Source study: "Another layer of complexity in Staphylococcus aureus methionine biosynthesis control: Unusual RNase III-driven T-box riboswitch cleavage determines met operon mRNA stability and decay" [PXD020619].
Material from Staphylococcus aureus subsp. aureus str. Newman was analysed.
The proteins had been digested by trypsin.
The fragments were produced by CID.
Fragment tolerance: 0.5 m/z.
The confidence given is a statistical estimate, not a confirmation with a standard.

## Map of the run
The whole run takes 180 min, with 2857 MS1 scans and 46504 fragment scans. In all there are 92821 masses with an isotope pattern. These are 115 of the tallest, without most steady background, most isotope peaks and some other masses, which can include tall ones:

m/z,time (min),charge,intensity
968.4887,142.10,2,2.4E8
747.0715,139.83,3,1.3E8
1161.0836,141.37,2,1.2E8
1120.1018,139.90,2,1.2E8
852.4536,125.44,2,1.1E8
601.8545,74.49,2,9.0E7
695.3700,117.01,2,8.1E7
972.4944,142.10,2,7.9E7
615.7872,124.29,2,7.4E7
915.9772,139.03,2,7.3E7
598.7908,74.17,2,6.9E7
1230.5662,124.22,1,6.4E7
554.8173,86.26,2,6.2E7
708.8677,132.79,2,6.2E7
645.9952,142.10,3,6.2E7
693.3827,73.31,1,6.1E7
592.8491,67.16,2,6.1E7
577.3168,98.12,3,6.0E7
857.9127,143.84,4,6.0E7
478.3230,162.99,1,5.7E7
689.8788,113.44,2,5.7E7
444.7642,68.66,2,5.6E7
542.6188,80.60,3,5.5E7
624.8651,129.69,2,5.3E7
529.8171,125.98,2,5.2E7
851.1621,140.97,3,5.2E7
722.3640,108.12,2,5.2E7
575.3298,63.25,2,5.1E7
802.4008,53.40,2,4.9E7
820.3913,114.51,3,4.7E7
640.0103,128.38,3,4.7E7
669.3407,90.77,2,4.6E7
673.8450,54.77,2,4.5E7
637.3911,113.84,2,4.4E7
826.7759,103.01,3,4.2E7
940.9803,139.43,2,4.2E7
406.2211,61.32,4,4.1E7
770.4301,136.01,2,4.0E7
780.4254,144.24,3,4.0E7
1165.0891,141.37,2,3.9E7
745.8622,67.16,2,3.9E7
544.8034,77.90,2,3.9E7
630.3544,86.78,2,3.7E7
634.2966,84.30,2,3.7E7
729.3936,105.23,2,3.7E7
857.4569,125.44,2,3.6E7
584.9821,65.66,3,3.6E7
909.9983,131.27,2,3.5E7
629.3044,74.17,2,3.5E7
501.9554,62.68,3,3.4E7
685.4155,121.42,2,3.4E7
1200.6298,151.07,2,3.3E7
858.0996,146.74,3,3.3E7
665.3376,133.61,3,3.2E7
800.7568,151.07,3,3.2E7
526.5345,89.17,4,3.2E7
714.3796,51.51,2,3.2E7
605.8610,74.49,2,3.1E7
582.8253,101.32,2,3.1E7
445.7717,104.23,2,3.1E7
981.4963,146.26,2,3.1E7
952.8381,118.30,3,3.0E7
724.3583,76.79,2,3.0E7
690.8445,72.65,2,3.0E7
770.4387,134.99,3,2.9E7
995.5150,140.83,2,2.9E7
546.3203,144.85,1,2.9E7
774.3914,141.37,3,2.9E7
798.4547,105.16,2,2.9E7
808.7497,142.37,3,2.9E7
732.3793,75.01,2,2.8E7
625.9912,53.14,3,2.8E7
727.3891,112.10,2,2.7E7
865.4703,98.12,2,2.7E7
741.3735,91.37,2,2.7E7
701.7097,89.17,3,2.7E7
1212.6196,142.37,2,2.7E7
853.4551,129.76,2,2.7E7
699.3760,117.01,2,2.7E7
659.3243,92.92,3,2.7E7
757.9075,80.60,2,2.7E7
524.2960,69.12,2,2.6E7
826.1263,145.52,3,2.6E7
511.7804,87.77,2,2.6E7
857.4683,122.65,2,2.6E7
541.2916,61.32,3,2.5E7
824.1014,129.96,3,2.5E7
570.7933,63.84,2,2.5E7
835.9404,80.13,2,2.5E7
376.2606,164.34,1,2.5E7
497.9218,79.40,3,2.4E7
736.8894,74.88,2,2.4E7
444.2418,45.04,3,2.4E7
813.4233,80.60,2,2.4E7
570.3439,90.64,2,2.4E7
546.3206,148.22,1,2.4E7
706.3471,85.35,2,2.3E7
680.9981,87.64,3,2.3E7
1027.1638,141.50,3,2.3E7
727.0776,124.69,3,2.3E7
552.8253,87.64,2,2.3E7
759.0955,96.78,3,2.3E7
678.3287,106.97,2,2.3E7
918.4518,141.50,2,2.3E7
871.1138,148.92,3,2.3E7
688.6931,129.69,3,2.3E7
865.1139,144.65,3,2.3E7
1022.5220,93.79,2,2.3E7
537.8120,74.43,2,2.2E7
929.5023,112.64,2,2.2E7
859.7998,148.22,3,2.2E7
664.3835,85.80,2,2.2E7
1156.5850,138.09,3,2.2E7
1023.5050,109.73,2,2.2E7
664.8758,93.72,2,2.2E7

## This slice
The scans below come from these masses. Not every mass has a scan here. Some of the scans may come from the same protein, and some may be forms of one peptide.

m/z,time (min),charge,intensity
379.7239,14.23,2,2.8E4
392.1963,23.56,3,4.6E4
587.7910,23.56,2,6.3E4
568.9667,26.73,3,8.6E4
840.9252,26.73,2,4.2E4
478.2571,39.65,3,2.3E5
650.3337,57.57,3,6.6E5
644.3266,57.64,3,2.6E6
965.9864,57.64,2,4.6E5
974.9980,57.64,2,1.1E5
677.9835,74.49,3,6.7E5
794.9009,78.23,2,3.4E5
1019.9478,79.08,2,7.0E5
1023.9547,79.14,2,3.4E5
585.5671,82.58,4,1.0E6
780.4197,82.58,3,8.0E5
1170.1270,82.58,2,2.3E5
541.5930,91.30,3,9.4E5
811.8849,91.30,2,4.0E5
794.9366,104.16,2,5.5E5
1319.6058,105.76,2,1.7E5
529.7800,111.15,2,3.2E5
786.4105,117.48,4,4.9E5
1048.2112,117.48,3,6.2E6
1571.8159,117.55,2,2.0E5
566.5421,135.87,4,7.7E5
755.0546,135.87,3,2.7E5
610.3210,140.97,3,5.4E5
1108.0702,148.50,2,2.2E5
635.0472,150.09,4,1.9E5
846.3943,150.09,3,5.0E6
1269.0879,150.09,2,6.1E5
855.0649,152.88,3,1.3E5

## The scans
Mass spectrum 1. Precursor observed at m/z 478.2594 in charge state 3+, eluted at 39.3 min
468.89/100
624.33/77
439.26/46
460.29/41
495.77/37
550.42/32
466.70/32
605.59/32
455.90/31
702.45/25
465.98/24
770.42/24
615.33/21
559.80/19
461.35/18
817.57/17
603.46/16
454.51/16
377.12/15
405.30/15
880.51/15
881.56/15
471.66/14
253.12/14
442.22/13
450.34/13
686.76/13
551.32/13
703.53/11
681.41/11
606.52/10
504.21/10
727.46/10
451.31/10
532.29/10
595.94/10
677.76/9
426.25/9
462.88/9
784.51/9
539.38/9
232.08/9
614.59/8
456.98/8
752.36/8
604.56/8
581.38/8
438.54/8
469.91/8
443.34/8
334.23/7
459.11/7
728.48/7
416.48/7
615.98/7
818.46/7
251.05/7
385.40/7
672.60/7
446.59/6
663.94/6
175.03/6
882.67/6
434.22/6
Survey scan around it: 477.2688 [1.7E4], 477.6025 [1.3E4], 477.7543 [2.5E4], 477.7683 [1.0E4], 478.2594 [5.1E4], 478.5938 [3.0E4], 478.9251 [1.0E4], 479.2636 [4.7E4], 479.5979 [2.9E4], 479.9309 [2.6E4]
Top hit: ANEQLGNHIITSK(+8.01)
Est. probability: 0.99
Fragment matches: 439.26 is y8++, 495.77 is y9++ +L, 559.80 is y10++ +Q, 624.33 is y11++ +E, 681.41 is y12++ +N, 727.46 is b7, 426.25 is b4-NH3

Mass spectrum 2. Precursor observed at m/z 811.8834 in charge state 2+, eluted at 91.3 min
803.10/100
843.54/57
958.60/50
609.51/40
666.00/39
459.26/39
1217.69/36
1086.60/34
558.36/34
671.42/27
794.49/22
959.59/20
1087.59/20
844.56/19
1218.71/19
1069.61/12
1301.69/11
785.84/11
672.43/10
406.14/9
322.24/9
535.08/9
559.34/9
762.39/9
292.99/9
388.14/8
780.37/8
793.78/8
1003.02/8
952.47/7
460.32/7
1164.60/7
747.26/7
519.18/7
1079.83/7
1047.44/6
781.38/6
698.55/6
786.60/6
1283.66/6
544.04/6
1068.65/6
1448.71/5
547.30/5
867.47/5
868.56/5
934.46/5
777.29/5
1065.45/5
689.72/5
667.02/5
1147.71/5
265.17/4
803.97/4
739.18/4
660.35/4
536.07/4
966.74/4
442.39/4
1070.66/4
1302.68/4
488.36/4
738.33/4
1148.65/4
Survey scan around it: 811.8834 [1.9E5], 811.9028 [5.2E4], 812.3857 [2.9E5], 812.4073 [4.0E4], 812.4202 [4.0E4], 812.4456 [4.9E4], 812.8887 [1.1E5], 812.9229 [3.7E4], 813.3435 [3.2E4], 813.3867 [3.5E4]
Top hit: EYIMQDGDIVHFR
Est. probability: 0.99
Fragment matches: 322.24 is y2 +FR, 459.26 is y3 +H, 558.36 is y4 +V, 671.42 is y5 +I, 843.54 is y7 +GD, 958.60 is y8 +D, 1086.60 is y9 +Q, 544.04 is y9++, 1217.69 is y10 +M, 609.51 is y10++, 666.00 is y11++ +I, 292.99 is b2 +EY, 406.14 is b3 +I, 780.37 is b6 +MQD, 952.47 is b8 +GD, 1065.45 is b9 +I, 1164.60 is b10 +V, 1301.69 is b11 +H, 1448.71 is b12 +F, 1068.65 is y9-H2O, 1069.61 is y9-NH3, 535.08 is y9-H2O++, 388.14 is b3-H2O, 519.18 is b4-H2O, 762.39 is b6-H2O, 934.46 is b8-H2O, 1047.44 is b9-H2O, 1283.66 is b11-H2O, 265.17 is a2, 803.10 is prec-H2O++, 460.32 is y3 iso1, 559.34 is y4 iso1, 672.43 is y5 iso1, 844.56 is y7 iso1, 959.59 is y8 iso1, 1070.66 is y9-NH3 iso1, 1087.59 is y9 iso1, 1218.71 is y10 iso1, 1302.68 is b11 iso1

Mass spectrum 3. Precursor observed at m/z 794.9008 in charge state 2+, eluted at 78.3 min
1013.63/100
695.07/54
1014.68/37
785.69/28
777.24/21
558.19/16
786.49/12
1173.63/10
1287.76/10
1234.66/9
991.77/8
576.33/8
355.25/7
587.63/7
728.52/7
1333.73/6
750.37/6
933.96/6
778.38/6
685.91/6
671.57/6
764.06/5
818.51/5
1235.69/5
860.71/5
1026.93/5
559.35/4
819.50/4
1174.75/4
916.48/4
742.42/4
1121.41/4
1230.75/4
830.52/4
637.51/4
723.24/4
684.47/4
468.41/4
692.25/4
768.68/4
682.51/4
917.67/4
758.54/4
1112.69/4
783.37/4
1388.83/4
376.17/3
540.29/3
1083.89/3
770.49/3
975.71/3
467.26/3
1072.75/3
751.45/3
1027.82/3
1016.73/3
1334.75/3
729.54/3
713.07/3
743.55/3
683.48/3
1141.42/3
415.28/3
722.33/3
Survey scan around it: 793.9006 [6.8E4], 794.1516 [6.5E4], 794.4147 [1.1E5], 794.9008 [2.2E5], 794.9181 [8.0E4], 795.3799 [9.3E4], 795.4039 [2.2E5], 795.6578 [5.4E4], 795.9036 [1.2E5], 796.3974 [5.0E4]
Top hit: SLTGGC(+57.02)PMGPYIVTK(+8.01)
Est. probability: 0.99
Fragment matches: 355.25 is y3 +VTK(+8.01), 468.41 is y4 +I, 728.52 is y6 +PY, 916.48 is y8 +MG, 1013.63 is y9 +P, 1173.63 is y10 +C(+57.02), 1230.75 is y11 +G, 1287.76 is y12 +G, 1388.83 is y13 +T, 695.07 is y13++, 576.33 is b6, 1234.66 is b12, 1333.73 is b13 +V, 558.19 is b6-H2O, 559.35 is b6-H2O iso1, 729.54 is y6 iso1, 1014.68 is y9 iso1, 1174.75 is y10 iso1, 1235.69 is b12 iso1, 1334.75 is b13 iso1

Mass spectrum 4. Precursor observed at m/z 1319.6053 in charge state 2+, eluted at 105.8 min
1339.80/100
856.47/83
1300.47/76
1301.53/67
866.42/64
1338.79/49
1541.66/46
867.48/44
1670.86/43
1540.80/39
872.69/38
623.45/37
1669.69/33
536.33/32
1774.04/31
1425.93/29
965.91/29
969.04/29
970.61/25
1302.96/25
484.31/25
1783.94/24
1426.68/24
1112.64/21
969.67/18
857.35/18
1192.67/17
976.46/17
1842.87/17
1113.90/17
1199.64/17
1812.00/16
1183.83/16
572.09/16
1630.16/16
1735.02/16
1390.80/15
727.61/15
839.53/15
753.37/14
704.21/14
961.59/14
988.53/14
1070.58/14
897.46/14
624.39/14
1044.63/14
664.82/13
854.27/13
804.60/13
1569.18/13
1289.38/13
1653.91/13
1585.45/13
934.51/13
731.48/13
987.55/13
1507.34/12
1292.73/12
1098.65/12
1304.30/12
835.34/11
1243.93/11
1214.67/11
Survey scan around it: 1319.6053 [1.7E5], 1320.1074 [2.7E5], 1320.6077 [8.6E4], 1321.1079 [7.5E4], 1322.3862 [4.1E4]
Top hit: (+57.02)-VVEVNEELEDSPEFVNESPYEK
Est. probability: 0.75
Fragment matches: 536.33 is y4, 623.45 is y5 +S, 866.42 is y7 +NE, 1112.64 is y9 +FV, 1338.79 is y11 +PE, 1425.93 is y12 +S, 1540.80 is y13 +D, 1669.69 is y14 +E, 484.31 is b4, 727.61 is b6 +NE, 856.47 is b7 +E, 969.67 is b8 +L, 1098.65 is b9 +E, 1300.47 is b11 +DS, 839.53 is b7-NH3, 1070.58 is a9, 624.39 is y5 iso1, 857.35 is b7 iso1, 867.48 is y7 iso1, 1301.53 is b11 iso1, 1541.66 is y13 iso1, 1670.86 is y14 iso1

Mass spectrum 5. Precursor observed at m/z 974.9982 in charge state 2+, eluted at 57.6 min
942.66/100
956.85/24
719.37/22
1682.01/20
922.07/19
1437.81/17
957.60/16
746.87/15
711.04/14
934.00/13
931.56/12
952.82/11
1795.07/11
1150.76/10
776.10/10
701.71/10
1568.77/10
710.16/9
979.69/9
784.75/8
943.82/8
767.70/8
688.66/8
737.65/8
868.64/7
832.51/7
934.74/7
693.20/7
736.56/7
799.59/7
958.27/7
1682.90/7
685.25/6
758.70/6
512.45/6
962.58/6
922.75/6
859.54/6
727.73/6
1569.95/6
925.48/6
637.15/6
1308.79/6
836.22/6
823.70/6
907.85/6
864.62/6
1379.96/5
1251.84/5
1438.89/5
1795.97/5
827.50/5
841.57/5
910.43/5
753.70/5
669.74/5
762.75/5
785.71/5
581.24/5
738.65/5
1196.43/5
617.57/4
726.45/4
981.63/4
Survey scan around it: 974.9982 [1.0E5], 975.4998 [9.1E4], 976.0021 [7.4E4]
Top hit: VNNEIR(+10.01)QDGNTGEMILK(+8.01)
Est. probability: 0.99
Fragment matches: 512.45 is y4, 799.59 is y7 +TGE, 1379.96 is y12, 868.64 is y15++ +NEI, 736.56 is b6, 864.62 is b7 +Q, 979.69 is b8 +D, 1150.76 is b10 +GN, 1251.84 is b11 +T, 1308.79 is b12 +G, 1437.81 is b13 +E, 1568.77 is b14 +M, 1682.01 is b15 +I, 1795.07 is b16 +L, 962.58 is b8-NH3, 776.10 is b14-H2O++, 1438.89 is b13 iso1, 1569.95 is b14 iso1, 1682.90 is b15 iso1, 1795.97 is b16 iso1

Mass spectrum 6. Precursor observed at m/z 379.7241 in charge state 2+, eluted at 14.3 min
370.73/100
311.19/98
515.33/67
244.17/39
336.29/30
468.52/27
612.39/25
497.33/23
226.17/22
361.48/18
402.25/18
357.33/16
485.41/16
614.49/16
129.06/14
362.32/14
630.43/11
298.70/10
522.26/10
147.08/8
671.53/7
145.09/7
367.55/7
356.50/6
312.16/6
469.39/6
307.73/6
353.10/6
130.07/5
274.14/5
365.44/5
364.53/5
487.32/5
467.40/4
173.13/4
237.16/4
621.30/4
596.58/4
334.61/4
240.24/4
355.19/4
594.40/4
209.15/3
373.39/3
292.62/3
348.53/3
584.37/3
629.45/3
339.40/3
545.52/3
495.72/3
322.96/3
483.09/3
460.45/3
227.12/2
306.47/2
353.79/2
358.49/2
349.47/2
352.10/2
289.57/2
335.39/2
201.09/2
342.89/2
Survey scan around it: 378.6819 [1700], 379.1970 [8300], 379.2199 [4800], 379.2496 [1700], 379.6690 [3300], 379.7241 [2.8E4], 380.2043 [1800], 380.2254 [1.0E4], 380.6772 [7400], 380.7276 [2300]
Top hit: SGEKIPK
Est. probability: 0.99
Fragment matches: 147.08 is y1 +K, 244.17 is y2 +P, 357.33 is y3 +I, 485.41 is y4 +K, 614.49 is y5 +E, 671.53 is y6 +G, 336.29 is y6++, 145.09 is b2 +SG, 274.14 is b3 +E, 402.25 is b4 +K, 515.33 is b5 +I, 612.39 is b6 +P, 129.06 is y1-H2O, 226.17 is y2-H2O, 497.33 is b5-H2O, 594.40 is b6-H2O, 370.73 is prec-H2O++, 358.49 is y3 iso1

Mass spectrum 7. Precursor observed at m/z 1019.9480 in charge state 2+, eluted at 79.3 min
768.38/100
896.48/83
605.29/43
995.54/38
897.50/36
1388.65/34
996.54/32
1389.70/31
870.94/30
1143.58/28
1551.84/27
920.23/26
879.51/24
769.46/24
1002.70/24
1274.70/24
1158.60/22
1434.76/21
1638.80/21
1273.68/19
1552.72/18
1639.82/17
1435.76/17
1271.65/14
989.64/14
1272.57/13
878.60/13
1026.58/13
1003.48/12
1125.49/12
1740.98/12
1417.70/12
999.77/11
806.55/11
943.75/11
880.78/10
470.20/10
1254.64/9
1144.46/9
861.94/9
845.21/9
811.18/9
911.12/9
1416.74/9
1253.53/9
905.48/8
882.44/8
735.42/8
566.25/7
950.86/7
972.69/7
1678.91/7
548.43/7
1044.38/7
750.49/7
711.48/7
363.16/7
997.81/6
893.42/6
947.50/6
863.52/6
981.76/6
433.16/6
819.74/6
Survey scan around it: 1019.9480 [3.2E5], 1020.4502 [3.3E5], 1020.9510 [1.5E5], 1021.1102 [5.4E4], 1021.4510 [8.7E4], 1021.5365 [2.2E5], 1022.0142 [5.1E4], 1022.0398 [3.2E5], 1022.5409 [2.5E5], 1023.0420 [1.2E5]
Top hit: AEVTSYDDYVQYGGESGAK
Est. probability: 0.99
Fragment matches: 548.43 is y6, 605.29 is y7 +G, 768.38 is y8 +Y, 896.48 is y9 +Q, 995.54 is y10 +V, 1158.60 is y11 +Y, 1273.68 is y12 +D, 1388.65 is y13 +D, 1551.84 is y14 +Y, 1638.80 is y15 +S, 920.23 is y17++ +VT, 1044.38 is b9, 1143.58 is b10 +V, 1271.65 is b11 +Q, 1434.76 is b12 +Y, 750.49 is y8-H2O, 879.51 is y9-NH3, 911.12 is y17-H2O++, 470.20 is b5-H2O, 863.52 is b8-H2O, 1125.49 is b10-H2O, 1253.53 is b11-H2O, 1254.64 is b11-NH3, 1416.74 is b12-H2O, 1417.70 is b12-NH3, 769.46 is y8 iso1, 897.50 is y9 iso1, 1144.46 is b10 iso1, 1272.57 is b11 iso1, 1389.70 is y13 iso1, 1435.76 is b12 iso1, 1552.72 is y14 iso1, 1639.82 is y15 iso1

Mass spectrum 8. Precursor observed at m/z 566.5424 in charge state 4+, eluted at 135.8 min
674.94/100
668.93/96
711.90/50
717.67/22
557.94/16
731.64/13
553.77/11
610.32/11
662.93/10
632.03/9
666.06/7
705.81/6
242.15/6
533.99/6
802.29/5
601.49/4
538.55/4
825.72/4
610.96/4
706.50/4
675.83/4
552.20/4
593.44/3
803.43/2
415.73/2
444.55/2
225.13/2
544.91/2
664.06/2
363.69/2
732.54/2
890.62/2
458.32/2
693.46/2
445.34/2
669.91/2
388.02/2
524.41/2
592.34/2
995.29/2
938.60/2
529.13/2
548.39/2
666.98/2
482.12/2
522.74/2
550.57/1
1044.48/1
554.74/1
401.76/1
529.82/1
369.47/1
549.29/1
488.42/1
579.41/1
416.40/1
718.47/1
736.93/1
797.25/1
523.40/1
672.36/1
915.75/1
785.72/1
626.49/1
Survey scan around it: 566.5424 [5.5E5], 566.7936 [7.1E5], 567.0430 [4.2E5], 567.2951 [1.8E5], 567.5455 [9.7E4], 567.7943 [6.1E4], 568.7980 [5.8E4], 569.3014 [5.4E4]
Top hit: LQEDKGMIELFEHTFGLQK
Est. probability: 0.99
Fragment matches: 415.73 is y7++, 553.77 is y9++ +FE, 610.32 is y10++ +L, 731.64 is y12++ +IE, 825.72 is y14++ +GM, 593.44 is y15+++ +K, 632.03 is y16+++ +D, 242.15 is b2 +LQ, 802.29 is b7, 557.94 is b14+++, 668.93 is y17-H2O+++, 225.13 is b2-NH3, 674.94 is y11++ or y17+++, 717.67 is b12++ or y18+++, 803.43 is b7 iso1

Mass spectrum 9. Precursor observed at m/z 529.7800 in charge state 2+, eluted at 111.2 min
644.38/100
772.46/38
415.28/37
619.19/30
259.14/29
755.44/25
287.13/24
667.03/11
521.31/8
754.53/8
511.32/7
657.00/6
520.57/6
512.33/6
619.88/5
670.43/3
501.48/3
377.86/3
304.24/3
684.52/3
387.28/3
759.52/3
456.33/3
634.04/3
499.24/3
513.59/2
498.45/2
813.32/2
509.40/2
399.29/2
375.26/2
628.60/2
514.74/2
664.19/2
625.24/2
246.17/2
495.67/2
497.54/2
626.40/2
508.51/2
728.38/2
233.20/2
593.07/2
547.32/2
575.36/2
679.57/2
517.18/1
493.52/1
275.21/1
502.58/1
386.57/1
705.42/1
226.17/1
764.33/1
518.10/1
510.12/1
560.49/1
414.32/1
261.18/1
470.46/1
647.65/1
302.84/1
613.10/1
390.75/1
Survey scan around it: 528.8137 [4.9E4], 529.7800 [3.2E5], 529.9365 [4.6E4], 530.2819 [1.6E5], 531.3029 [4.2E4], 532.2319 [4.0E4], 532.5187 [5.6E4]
Top hit: (+26.02)-FLQPGDEVK
Est. probability: 0.85
Fragment matches: 375.26 is y3 +EVK, 644.38 is y6 +PGD, 772.46 is y7 +Q, 287.13 is b2 +(+26.02)-FL, 415.28 is b3 +Q, 512.33 is b4 +P, 684.52 is b6 +GD, 813.32 is b7 +E, 755.44 is y7-NH3, 259.14 is a2, 387.28 is a3

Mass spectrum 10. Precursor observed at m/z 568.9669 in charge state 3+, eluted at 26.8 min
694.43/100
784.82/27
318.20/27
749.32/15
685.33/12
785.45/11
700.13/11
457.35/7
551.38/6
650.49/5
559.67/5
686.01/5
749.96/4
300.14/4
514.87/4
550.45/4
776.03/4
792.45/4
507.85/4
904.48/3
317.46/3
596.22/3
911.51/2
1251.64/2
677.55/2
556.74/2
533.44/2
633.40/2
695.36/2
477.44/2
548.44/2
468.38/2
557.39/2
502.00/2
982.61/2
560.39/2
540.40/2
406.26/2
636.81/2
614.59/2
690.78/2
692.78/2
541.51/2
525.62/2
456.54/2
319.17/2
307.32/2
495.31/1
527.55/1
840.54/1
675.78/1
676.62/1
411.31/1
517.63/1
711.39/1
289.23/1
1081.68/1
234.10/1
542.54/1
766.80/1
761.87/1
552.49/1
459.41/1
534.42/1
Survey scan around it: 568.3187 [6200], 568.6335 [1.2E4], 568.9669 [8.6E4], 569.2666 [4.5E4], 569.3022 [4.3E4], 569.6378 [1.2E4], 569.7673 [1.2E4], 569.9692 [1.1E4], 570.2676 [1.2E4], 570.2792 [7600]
Top hit: K(+8.01)AVVAAEDSGK(+8.01)AEDYK(+8.01)
Est. probability: 0.99
Fragment matches: 318.20 is y2 +YK(+8.01), 633.40 is y5 +AED, 317.46 is y5++, 457.35 is y8++ +SGK(+8.01), 514.87 is y9++ +D, 650.49 is y12++ +AAE, 700.13 is y13++ +V, 749.32 is y14++ +V, 784.82 is y15++ +A, 477.44 is b5, 548.44 is b6 +A, 677.55 is b7 +E, 792.45 is b8 +D, 694.43 is b14++, 300.14 is y2-H2O, 685.33 is b14-H2O++

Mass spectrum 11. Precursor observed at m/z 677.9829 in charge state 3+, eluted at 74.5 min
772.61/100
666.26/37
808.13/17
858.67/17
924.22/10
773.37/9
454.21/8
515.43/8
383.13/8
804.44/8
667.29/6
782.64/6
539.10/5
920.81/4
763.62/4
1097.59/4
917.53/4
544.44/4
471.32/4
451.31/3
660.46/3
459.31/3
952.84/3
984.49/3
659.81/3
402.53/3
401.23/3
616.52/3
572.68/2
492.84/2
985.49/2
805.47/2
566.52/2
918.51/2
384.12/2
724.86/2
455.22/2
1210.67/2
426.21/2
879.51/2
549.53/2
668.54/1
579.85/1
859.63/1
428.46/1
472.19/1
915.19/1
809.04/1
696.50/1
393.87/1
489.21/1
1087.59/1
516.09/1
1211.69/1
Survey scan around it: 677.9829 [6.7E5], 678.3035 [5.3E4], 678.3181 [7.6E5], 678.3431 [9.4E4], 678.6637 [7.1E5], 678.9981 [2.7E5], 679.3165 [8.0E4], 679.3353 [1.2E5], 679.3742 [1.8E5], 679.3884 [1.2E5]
Top hit: QGMTAPQC(+57.02)AGIIHTDFER
Est. probability: 0.99
Fragment matches: 451.31 is y3 +FER, 804.44 is y6 +HTD, 917.53 is y7 +I, 459.31 is y7++, 544.44 is y9++ +GI, 659.81 is y11++ +C(+57.02)A, 772.61 is y13++ +PQ, 808.13 is y14++ +A, 858.67 is y15++ +T, 924.22 is y16++ +M, 616.52 is y16+++, 952.84 is y17++ +G, 401.23 is b4-NH3, 471.32 is b5-H2O, 984.49 is b10-H2O, 492.84 is b10-H2O++, 1097.59 is b11-H2O, 472.19 is b5-H2O iso1, 805.47 is y6 iso1, 918.51 is y7 iso1

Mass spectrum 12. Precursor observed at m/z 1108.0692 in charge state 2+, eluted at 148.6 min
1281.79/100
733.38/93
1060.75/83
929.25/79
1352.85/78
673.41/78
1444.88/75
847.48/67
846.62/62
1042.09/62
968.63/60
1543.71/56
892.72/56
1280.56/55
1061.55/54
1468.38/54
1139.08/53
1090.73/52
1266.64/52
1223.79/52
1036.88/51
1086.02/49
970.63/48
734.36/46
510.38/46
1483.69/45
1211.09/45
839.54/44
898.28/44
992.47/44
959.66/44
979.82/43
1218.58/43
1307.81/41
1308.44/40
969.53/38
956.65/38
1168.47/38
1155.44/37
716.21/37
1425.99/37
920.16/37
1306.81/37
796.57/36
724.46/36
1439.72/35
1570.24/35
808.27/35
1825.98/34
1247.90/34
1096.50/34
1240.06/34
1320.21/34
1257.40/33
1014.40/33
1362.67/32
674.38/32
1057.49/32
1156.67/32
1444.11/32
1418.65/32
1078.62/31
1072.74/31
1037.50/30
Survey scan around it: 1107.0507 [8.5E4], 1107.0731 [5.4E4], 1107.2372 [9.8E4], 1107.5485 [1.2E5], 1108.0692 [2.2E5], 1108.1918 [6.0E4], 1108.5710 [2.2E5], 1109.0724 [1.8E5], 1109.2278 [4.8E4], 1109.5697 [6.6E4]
Top hit: (+26.02)-ALALDYVYGYTIINDITDR
Est. probability: 0.85
Fragment matches: 733.38 is y6, 846.62 is y7 +I, 959.66 is y8 +I, 1060.75 is y9 +T, 1223.79 is y10 +Y, 1280.56 is y11 +G, 510.38 is b5, 673.41 is b6 +Y, 992.47 is b9 +VYG, 674.38 is b6 iso1, 734.36 is y6 iso1, 1061.55 is y9 iso1

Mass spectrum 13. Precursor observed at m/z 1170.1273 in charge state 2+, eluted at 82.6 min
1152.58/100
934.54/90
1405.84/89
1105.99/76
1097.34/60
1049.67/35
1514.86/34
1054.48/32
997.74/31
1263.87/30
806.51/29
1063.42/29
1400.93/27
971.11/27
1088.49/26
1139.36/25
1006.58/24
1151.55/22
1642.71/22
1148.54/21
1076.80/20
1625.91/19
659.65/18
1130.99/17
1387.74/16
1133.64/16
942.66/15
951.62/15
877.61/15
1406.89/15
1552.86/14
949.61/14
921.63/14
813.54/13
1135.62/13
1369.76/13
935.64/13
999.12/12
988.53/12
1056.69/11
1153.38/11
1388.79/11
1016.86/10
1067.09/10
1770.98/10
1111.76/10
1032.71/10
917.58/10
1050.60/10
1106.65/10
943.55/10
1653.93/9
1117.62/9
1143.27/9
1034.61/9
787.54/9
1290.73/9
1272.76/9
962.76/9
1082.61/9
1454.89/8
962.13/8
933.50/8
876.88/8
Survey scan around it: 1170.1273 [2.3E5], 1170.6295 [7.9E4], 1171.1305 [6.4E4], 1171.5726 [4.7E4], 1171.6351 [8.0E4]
Top hit: TLLAGLQQNHTLDFQEQVRK
Est. probability: 0.99
Fragment matches: 659.65 is y5, 787.54 is y6 +Q, 934.54 is y7 +F, 1049.67 is y8 +D, 1263.87 is y10 +TL, 1400.93 is y11 +H, 1514.86 is y12 +N, 1642.71 is y13 +Q, 1770.98 is y14 +Q, 942.66 is y15++ +L, 971.11 is y16++ +G, 1006.58 is y17++ +A, 1063.42 is y18++ +L, 1076.80 is b10, 1290.73 is b12 +TL, 1405.84 is b13 +D, 1552.86 is b14 +F, 1097.34 is b19++, 917.58 is y7-NH3, 1032.71 is y8-NH3, 1625.91 is y13-NH3, 876.88 is y14-H2O++, 933.50 is y15-H2O++, 962.13 is y16-H2O++, 997.74 is y17-H2O++, 921.63 is b9-H2O, 1272.76 is b12-H2O, 1387.74 is b13-H2O, 935.64 is y7 iso1, 1050.60 is y8 iso1, 1406.89 is b13 iso1

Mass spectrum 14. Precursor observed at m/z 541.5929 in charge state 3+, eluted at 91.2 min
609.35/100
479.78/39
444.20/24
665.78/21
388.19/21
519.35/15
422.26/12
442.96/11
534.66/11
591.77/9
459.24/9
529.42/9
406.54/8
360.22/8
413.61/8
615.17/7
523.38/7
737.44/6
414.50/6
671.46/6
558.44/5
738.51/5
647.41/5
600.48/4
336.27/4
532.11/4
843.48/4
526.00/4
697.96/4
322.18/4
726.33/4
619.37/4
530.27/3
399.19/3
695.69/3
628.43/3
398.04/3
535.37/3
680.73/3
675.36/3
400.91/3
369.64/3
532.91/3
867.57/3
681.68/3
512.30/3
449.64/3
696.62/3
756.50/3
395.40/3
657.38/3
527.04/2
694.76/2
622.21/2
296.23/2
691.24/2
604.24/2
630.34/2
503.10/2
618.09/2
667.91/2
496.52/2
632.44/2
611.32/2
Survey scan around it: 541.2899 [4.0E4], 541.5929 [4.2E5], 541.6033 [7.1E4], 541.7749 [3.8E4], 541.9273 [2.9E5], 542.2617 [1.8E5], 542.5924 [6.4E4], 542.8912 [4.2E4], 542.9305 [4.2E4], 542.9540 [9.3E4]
Same neutral mass as scan 2, in a different charge state and at about the same time. Recurring here: that scan's y3, y4, y5, y7, y10++ and y11++.
Top hit: EYIMQDGDIVHFR
Est. probability: 0.99
Fragment matches: 459.24 is y3 +HFR, 558.44 is y4 +V, 671.46 is y5 +I, 843.48 is y7 +GD, 422.26 is y7++, 479.78 is y8++ +D, 609.35 is y10++ +MQ, 665.78 is y11++ +I, 388.19 is b3-H2O, 519.35 is b4-H2O, 406.54 is b3 or y10+++

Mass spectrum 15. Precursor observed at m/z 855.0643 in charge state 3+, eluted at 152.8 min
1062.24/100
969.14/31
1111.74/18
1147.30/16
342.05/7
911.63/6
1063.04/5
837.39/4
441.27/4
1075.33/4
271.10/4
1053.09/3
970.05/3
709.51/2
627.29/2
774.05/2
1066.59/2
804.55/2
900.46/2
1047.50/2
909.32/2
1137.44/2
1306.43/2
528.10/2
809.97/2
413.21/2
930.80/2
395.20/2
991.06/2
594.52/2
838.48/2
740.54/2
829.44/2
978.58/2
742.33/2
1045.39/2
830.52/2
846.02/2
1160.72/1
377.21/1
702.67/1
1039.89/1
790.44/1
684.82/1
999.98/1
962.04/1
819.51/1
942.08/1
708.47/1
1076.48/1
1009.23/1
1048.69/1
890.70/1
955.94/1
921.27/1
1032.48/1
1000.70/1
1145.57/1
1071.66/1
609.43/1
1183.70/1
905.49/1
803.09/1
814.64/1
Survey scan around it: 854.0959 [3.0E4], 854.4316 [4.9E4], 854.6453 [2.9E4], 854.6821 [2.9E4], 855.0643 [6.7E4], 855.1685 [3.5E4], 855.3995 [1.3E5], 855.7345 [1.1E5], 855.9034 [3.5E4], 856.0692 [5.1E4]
Top hit: (+26.02)-EDAVWDLTQVFADFAEGDFHPK
Est. probability: 0.85
Fragment matches: 900.46 is y8, 804.55 is y14++, 911.63 is y16++ +LT, 969.14 is y17++ +D, 1062.24 is y18++ +W, 1111.74 is y19++ +V, 1147.30 is y20++ +A, 271.10 is b2 +(+26.02)-ED, 342.05 is b3 +A, 441.27 is b4 +V, 627.29 is b5 +W, 1053.09 is y18-H2O++, 837.39 is b7-H2O, 1066.59 is b9-H2O, 838.48 is b7-H2O iso1

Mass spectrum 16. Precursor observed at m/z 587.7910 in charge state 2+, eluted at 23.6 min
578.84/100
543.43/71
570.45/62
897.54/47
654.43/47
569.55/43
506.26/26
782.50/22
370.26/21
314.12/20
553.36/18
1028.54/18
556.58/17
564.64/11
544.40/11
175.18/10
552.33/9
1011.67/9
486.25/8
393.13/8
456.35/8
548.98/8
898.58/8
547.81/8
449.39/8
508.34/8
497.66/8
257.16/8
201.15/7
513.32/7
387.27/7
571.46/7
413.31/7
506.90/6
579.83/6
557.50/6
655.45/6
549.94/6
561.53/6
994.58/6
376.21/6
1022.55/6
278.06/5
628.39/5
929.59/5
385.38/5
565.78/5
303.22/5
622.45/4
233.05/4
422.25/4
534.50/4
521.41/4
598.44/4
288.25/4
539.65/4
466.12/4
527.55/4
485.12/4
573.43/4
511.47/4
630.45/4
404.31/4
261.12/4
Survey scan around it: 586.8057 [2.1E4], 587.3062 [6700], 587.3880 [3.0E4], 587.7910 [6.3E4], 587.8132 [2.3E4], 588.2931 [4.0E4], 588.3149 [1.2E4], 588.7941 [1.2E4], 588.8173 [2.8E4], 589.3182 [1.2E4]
Top hit: YNDKTSYGVK
Est. probability: 0.99
Fragment matches: 303.22 is y3 +GVK, 553.36 is y5 +SY, 654.43 is y6 +T, 782.50 is y7 +K, 897.54 is y8 +D, 1011.67 is y9 +N, 278.06 is b2 +YN, 393.13 is b3 +D, 521.41 is b4 +K, 622.45 is b5 +T, 929.59 is b8 +SYG, 1028.54 is b9 +V, 994.58 is y9-NH3, 261.12 is b2-NH3, 376.21 is b3-NH3, 578.84 is prec-H2O++, 655.45 is y6 iso1, 898.58 is y8 iso1

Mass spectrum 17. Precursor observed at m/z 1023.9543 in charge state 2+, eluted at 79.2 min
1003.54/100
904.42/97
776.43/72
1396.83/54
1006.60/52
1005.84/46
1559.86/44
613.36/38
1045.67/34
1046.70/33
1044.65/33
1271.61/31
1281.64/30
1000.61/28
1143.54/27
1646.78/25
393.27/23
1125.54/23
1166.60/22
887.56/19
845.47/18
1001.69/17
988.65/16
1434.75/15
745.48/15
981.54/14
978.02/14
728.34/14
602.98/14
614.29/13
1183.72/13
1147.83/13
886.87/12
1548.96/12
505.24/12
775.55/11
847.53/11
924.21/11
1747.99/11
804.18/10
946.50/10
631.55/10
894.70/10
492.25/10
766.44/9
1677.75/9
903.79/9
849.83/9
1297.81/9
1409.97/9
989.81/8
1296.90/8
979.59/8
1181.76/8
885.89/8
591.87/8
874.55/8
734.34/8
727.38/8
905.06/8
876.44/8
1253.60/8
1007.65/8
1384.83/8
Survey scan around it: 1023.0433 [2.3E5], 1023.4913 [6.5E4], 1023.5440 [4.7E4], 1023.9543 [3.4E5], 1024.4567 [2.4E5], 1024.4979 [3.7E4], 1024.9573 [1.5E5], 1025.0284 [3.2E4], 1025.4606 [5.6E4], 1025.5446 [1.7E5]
Relative to scan 7, this peptide measures about 8.01 Da heavier. Recurring here: scan 7's b9, b10, b11 and b12. Shifted by that mass: scan 7's y7 to 613.36, y8 to 776.43, y9 to 904.42, y10 to 1003.54, y11 to 1166.60.
Top hit: AEVTSYDDYVQYGGESGAK(+8.01)
Est. probability: 0.99
Fragment matches: 613.36 is y7, 776.43 is y8 +Y, 904.42 is y9 +Q, 1003.54 is y10 +V, 1166.60 is y11 +Y, 1281.64 is y12 +D, 1396.83 is y13 +D, 1559.86 is y14 +Y, 1646.78 is y15 +S, 874.55 is y16++ +T, 924.21 is y17++ +V, 988.65 is y18++ +E, 766.44 is b7, 1044.65 is b9 +DY, 1143.54 is b10 +V, 1271.61 is b11 +Q, 1434.75 is b12 +Y, 1677.75 is b15 +GGE, 979.59 is y18-H2O++, 1125.54 is b10-H2O, 1253.60 is b11-H2O, 614.29 is y7 iso1

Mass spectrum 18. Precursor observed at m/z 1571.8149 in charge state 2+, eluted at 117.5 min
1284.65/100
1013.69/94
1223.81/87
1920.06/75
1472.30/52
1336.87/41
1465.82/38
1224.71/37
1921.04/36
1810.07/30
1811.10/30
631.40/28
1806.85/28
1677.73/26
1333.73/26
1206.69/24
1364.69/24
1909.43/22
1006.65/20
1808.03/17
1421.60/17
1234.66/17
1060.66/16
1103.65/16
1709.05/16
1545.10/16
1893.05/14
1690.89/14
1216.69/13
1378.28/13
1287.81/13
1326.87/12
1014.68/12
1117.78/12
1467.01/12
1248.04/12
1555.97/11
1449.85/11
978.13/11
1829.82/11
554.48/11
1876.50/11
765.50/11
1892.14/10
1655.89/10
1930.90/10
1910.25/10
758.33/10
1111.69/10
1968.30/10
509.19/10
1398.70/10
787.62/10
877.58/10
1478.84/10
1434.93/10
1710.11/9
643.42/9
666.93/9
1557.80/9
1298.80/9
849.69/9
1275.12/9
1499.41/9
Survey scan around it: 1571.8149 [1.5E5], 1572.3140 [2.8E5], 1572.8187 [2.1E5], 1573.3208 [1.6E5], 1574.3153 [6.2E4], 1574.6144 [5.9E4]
Top hit: SLTGGC(+57.02)PMGPYIVTKDELPLPENVNIVTK
Est. probability: 0.90
Fragment matches: 787.62 is y7, 1013.69 is y9 +PE, 1223.81 is y11 +PL, 1336.87 is y12 +L, 1465.82 is y13 +E, 1709.05 is y15 +KD, 1810.07 is y16 +T, 1284.65 is y23++, 1421.60 is y26++ +GGC(+57.02), 1234.66 is b12, 1333.73 is b13 +V, 1806.85 is b17, 1920.06 is b18 +L, 1892.14 is y17-NH3, 1103.65 is b11-H2O, 1216.69 is b12-H2O, 1206.69 is a12, 1014.68 is y9 iso1, 1224.71 is y11 iso1, 1467.01 is y13 iso1, 1710.11 is y15 iso1, 1808.03 is b17 iso1, 1811.10 is y16 iso1, 1893.05 is y17-NH3 iso1, 1921.04 is b18 iso1

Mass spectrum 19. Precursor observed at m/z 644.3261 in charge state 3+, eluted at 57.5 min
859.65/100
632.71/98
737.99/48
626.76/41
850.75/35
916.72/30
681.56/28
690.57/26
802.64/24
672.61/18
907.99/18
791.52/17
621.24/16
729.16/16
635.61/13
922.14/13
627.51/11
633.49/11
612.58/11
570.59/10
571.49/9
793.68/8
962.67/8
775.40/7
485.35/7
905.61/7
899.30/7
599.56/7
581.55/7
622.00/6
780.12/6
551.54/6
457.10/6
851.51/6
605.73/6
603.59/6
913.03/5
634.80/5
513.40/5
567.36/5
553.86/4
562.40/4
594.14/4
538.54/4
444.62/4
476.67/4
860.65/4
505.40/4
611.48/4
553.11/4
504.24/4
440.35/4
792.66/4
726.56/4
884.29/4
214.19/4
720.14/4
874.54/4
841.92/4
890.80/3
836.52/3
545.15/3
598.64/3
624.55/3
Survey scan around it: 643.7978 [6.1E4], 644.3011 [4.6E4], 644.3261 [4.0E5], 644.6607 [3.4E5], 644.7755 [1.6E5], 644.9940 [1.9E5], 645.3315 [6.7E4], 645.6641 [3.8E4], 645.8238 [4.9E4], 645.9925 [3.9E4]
Top hit: VNNEIRQDGNTGEMILK
Est. probability: 0.99
Fragment matches: 633.49 is y5, 690.57 is y6 +G, 791.52 is y7 +T, 905.61 is y8 +N, 962.67 is y9 +G, 603.59 is y11++ +QD, 681.56 is y12++ +R, 737.99 is y13++ +I, 802.64 is y14++ +E, 859.65 is y15++ +N, 916.72 is y16++ +N, 214.19 is b2 +VN, 726.56 is b6, 485.35 is b8++ +QD, 621.24 is b11++ +GNT, 780.12 is b14++ +GEM, 729.16 is y13-H2O++, 793.68 is y14-H2O++, 850.75 is y15-H2O++, 440.35 is b4-NH3, 612.58 is b11-H2O++, 672.61 is y12-H2O++ or y6-H2O, 792.66 is y7 iso1

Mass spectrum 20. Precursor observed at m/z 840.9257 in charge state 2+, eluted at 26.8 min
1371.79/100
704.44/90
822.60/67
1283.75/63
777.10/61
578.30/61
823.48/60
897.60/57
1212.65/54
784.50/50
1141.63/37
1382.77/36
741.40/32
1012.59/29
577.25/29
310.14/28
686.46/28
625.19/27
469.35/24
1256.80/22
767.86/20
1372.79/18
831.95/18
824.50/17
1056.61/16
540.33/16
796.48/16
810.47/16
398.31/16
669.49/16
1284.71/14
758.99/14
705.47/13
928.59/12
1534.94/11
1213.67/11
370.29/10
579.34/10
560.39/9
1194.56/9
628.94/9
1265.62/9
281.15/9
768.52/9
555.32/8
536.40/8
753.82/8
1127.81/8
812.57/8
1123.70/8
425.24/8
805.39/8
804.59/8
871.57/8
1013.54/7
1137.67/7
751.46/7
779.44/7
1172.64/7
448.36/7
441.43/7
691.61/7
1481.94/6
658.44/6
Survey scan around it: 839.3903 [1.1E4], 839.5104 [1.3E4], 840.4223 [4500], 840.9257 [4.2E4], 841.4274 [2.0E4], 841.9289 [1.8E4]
Top hit: KAVVAAEDSGKAEDYK
Est. probability: 0.99
Fragment matches: 310.14 is y2 +YK, 425.24 is y3 +D, 810.47 is y7, 897.60 is y8 +S, 1012.59 is y9 +D, 1141.63 is y10 +E, 1212.65 is y11 +A, 1283.75 is y12 +A, 1382.77 is y13 +V, 1481.94 is y14 +V, 741.40 is y14++, 777.10 is y15++ +A, 398.31 is b4, 469.35 is b5 +A, 540.33 is b6 +A, 669.49 is b7 +E, 784.50 is b8 +D, 871.57 is b9 +S, 928.59 is b10 +G, 1056.61 is b11 +K, 1127.81 is b12 +A, 1256.80 is b13 +E, 628.94 is b13++, 1371.79 is b14 +D, 686.46 is b14++, 1534.94 is b15 +Y, 536.40 is y4-H2O, 1194.56 is y11-H2O, 1265.62 is y12-H2O, 370.29 is a4, 441.43 is a5, 831.95 is prec-H2O++, 1013.54 is y9 iso1, 1213.67 is y11 iso1, 1284.71 is y12 iso1, 1372.79 is b14 iso1

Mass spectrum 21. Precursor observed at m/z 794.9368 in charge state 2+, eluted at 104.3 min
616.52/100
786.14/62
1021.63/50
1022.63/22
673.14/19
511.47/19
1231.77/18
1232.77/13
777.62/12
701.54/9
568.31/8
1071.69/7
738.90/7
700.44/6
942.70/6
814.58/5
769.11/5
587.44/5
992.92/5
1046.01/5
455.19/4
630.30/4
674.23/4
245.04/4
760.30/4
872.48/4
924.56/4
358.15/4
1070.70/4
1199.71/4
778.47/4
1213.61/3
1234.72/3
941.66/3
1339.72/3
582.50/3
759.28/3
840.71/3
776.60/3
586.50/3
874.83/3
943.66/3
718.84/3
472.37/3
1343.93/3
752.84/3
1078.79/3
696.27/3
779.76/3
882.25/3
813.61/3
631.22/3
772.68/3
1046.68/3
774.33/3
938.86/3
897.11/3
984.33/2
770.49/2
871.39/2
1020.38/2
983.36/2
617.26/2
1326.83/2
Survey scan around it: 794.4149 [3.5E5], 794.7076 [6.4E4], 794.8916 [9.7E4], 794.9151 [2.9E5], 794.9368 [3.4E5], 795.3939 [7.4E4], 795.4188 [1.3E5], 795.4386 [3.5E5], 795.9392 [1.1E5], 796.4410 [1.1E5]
Top hit: DELPLPENVNIVTK(+8.01)
Est. probability: 0.99
Fragment matches: 582.50 is y5, 924.56 is y8 +ENV, 1021.63 is y9 +P, 511.47 is y9++, 1231.77 is y11 +PL, 616.52 is y11++, 673.14 is y12++ +L, 245.04 is b2 +DE, 358.15 is b3 +L, 455.19 is b4 +P, 568.31 is b5 +L, 1234.72 is b11, 777.62 is y7-H2O, 1326.83 is y12-H2O, 786.14 is prec-H2O++, 1022.63 is y9 iso1, 1232.77 is y11 iso1

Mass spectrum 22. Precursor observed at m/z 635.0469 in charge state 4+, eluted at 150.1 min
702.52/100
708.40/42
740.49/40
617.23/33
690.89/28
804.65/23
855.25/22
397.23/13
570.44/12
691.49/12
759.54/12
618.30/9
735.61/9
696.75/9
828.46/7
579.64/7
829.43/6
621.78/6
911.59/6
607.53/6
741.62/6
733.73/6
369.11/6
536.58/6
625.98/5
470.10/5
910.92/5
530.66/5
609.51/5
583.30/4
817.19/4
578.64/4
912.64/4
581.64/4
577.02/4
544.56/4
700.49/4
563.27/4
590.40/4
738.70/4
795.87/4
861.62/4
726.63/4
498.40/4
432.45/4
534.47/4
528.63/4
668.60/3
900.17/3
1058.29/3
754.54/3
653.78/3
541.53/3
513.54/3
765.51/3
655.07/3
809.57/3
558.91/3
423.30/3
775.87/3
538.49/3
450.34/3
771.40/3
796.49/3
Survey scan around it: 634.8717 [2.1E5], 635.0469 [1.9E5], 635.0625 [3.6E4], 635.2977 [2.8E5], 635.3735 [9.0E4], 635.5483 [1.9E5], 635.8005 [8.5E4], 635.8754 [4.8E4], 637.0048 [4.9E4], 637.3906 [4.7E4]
Top hit: EDAVWDLTQVFADFAEGDFHPK
Est. probability: 0.99
Fragment matches: 700.49 is y6, 617.23 is y11++, 690.89 is y12++ +F, 740.49 is y13++ +V, 804.65 is y14++ +Q, 708.40 is y18+++, 702.52 is y18-H2O+++, 735.61 is y19-H2O+++, 397.23 is b4-H2O, 583.30 is b5-H2O, 855.25 is y15++ or b15++

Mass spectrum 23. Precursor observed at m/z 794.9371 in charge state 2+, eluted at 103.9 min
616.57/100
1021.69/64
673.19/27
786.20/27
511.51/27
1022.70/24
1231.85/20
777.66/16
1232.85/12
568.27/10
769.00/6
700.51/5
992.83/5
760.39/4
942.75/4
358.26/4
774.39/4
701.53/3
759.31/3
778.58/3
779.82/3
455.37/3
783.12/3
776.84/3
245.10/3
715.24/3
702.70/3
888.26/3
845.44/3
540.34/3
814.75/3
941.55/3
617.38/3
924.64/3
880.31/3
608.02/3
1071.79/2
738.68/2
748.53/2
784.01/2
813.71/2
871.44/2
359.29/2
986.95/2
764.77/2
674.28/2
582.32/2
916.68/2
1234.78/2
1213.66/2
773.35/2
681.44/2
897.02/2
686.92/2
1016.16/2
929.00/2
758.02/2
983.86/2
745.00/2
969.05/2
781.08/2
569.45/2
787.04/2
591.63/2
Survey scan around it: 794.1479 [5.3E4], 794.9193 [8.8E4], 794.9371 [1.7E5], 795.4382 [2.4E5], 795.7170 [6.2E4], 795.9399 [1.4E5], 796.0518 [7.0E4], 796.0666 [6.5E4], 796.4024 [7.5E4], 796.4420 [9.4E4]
The same precursor as scan 21 and at about the same time. The peaks in common include that scan's b11, y5, y8, y9, y9++, y11, y11++ and y12++.
Top hit: DELPLPENVNIVTK(+8.01)
Est. probability: 0.99
Fragment matches: 582.32 is y5, 681.44 is y6 +V, 924.64 is y8 +EN, 1021.69 is y9 +P, 511.51 is y9++, 1231.85 is y11 +PL, 616.57 is y11++, 673.19 is y12++ +L, 245.10 is b2 +DE, 358.26 is b3 +L, 455.37 is b4 +P, 568.27 is b5 +L, 1234.78 is b11, 777.66 is y7-H2O, 540.34 is a5, 786.20 is prec-H2O++, 569.45 is b5 iso1, 1022.70 is y9 iso1, 1232.85 is y11 iso1

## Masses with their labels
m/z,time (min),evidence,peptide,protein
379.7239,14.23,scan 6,SGEKIPK,SAV0968
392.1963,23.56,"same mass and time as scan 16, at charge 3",YNDKTSYGVK,SAV0968
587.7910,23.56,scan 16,YNDKTSYGVK,SAV0968
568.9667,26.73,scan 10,K(+8.01)AVVAAEDSGK(+8.01)AEDYK(+8.01),SAV0968
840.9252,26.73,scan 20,KAVVAAEDSGKAEDYK,SAV0968
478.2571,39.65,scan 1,ANEQLGNHIITSK(+8.01),cysteine desulfurase (A0A0H3KD37)
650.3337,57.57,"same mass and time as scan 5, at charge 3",VNNEIR(+10.01)QDGNTGEMILK(+8.01),SAV0968
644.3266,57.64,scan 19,VNNEIRQDGNTGEMILK,SAV0968
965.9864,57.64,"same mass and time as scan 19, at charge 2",VNNEIRQDGNTGEMILK,SAV0968
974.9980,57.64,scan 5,VNNEIR(+10.01)QDGNTGEMILK(+8.01),SAV0968
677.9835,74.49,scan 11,QGMTAPQC(+57.02)AGIIHTDFER,ychF
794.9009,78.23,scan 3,SLTGGC(+57.02)PMGPYIVTK(+8.01),SAV0968
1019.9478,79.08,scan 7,AEVTSYDDYVQYGGESGAK,ychF
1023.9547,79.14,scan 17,AEVTSYDDYVQYGGESGAK(+8.01),ychF
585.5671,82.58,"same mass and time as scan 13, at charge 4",TLLAGLQQNHTLDFQEQVRK,SAV0968
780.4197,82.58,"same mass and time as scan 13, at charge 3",TLLAGLQQNHTLDFQEQVRK,SAV0968
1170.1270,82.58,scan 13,TLLAGLQQNHTLDFQEQVRK,SAV0968
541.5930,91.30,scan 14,EYIMQDGDIVHFR,ychF
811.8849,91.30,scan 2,EYIMQDGDIVHFR,ychF
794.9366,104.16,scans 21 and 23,DELPLPENVNIVTK(+8.01),SAV0968
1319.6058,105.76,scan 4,(+57.02)-VVEVNEELEDSPEFVNESPYEK (uncertain),"gcvH, if the peptide is right"
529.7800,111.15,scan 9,(+26.02)-FLQPGDEVK,SAV0968
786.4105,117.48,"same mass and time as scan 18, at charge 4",SLTGGC(+57.02)PMGPYIVTKDELPLPENVNIVTK,SAV0968
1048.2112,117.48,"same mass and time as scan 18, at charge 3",SLTGGC(+57.02)PMGPYIVTKDELPLPENVNIVTK,SAV0968
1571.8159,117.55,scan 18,SLTGGC(+57.02)PMGPYIVTKDELPLPENVNIVTK,SAV0968
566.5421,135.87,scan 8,LQEDKGMIELFEHTFGLQK,Uncharacterized protein (A0A0H3KAQ6)
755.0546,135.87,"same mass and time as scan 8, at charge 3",LQEDKGMIELFEHTFGLQK,Uncharacterized protein (A0A0H3KAQ6)
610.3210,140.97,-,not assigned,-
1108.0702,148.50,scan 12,(+26.02)-ALALDYVYGYTIINDITDR,SAV0968
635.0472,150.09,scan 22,EDAVWDLTQVFADFAEGDFHPK,SAV0968
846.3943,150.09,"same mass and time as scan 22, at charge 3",EDAVWDLTQVFADFAEGDFHPK,SAV0968
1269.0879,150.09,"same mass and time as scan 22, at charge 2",EDAVWDLTQVFADFAEGDFHPK,SAV0968
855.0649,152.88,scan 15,(+26.02)-EDAVWDLTQVFADFAEGDFHPK,SAV0968

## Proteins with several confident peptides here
- Scans 2, 7, 11, 14 and 17: 3 peptides of Ribosome-binding ATPase YchF (ychF, A0A0H3K6X1). These scans cover residues 299-316, 321-339 and 350-362 of its 365 residues.
- Scans 3, 5, 6, 9, 10, 12, 13, 15, 16, 18, 19, 20, 21, 22 and 23: 11 peptides of Uncharacterized protein SAV0968 (SAV0968, Q99VC2). These scans cover residues 8-17, 21-77, 156-181, 195-240 and 277-285 of its 300 residues.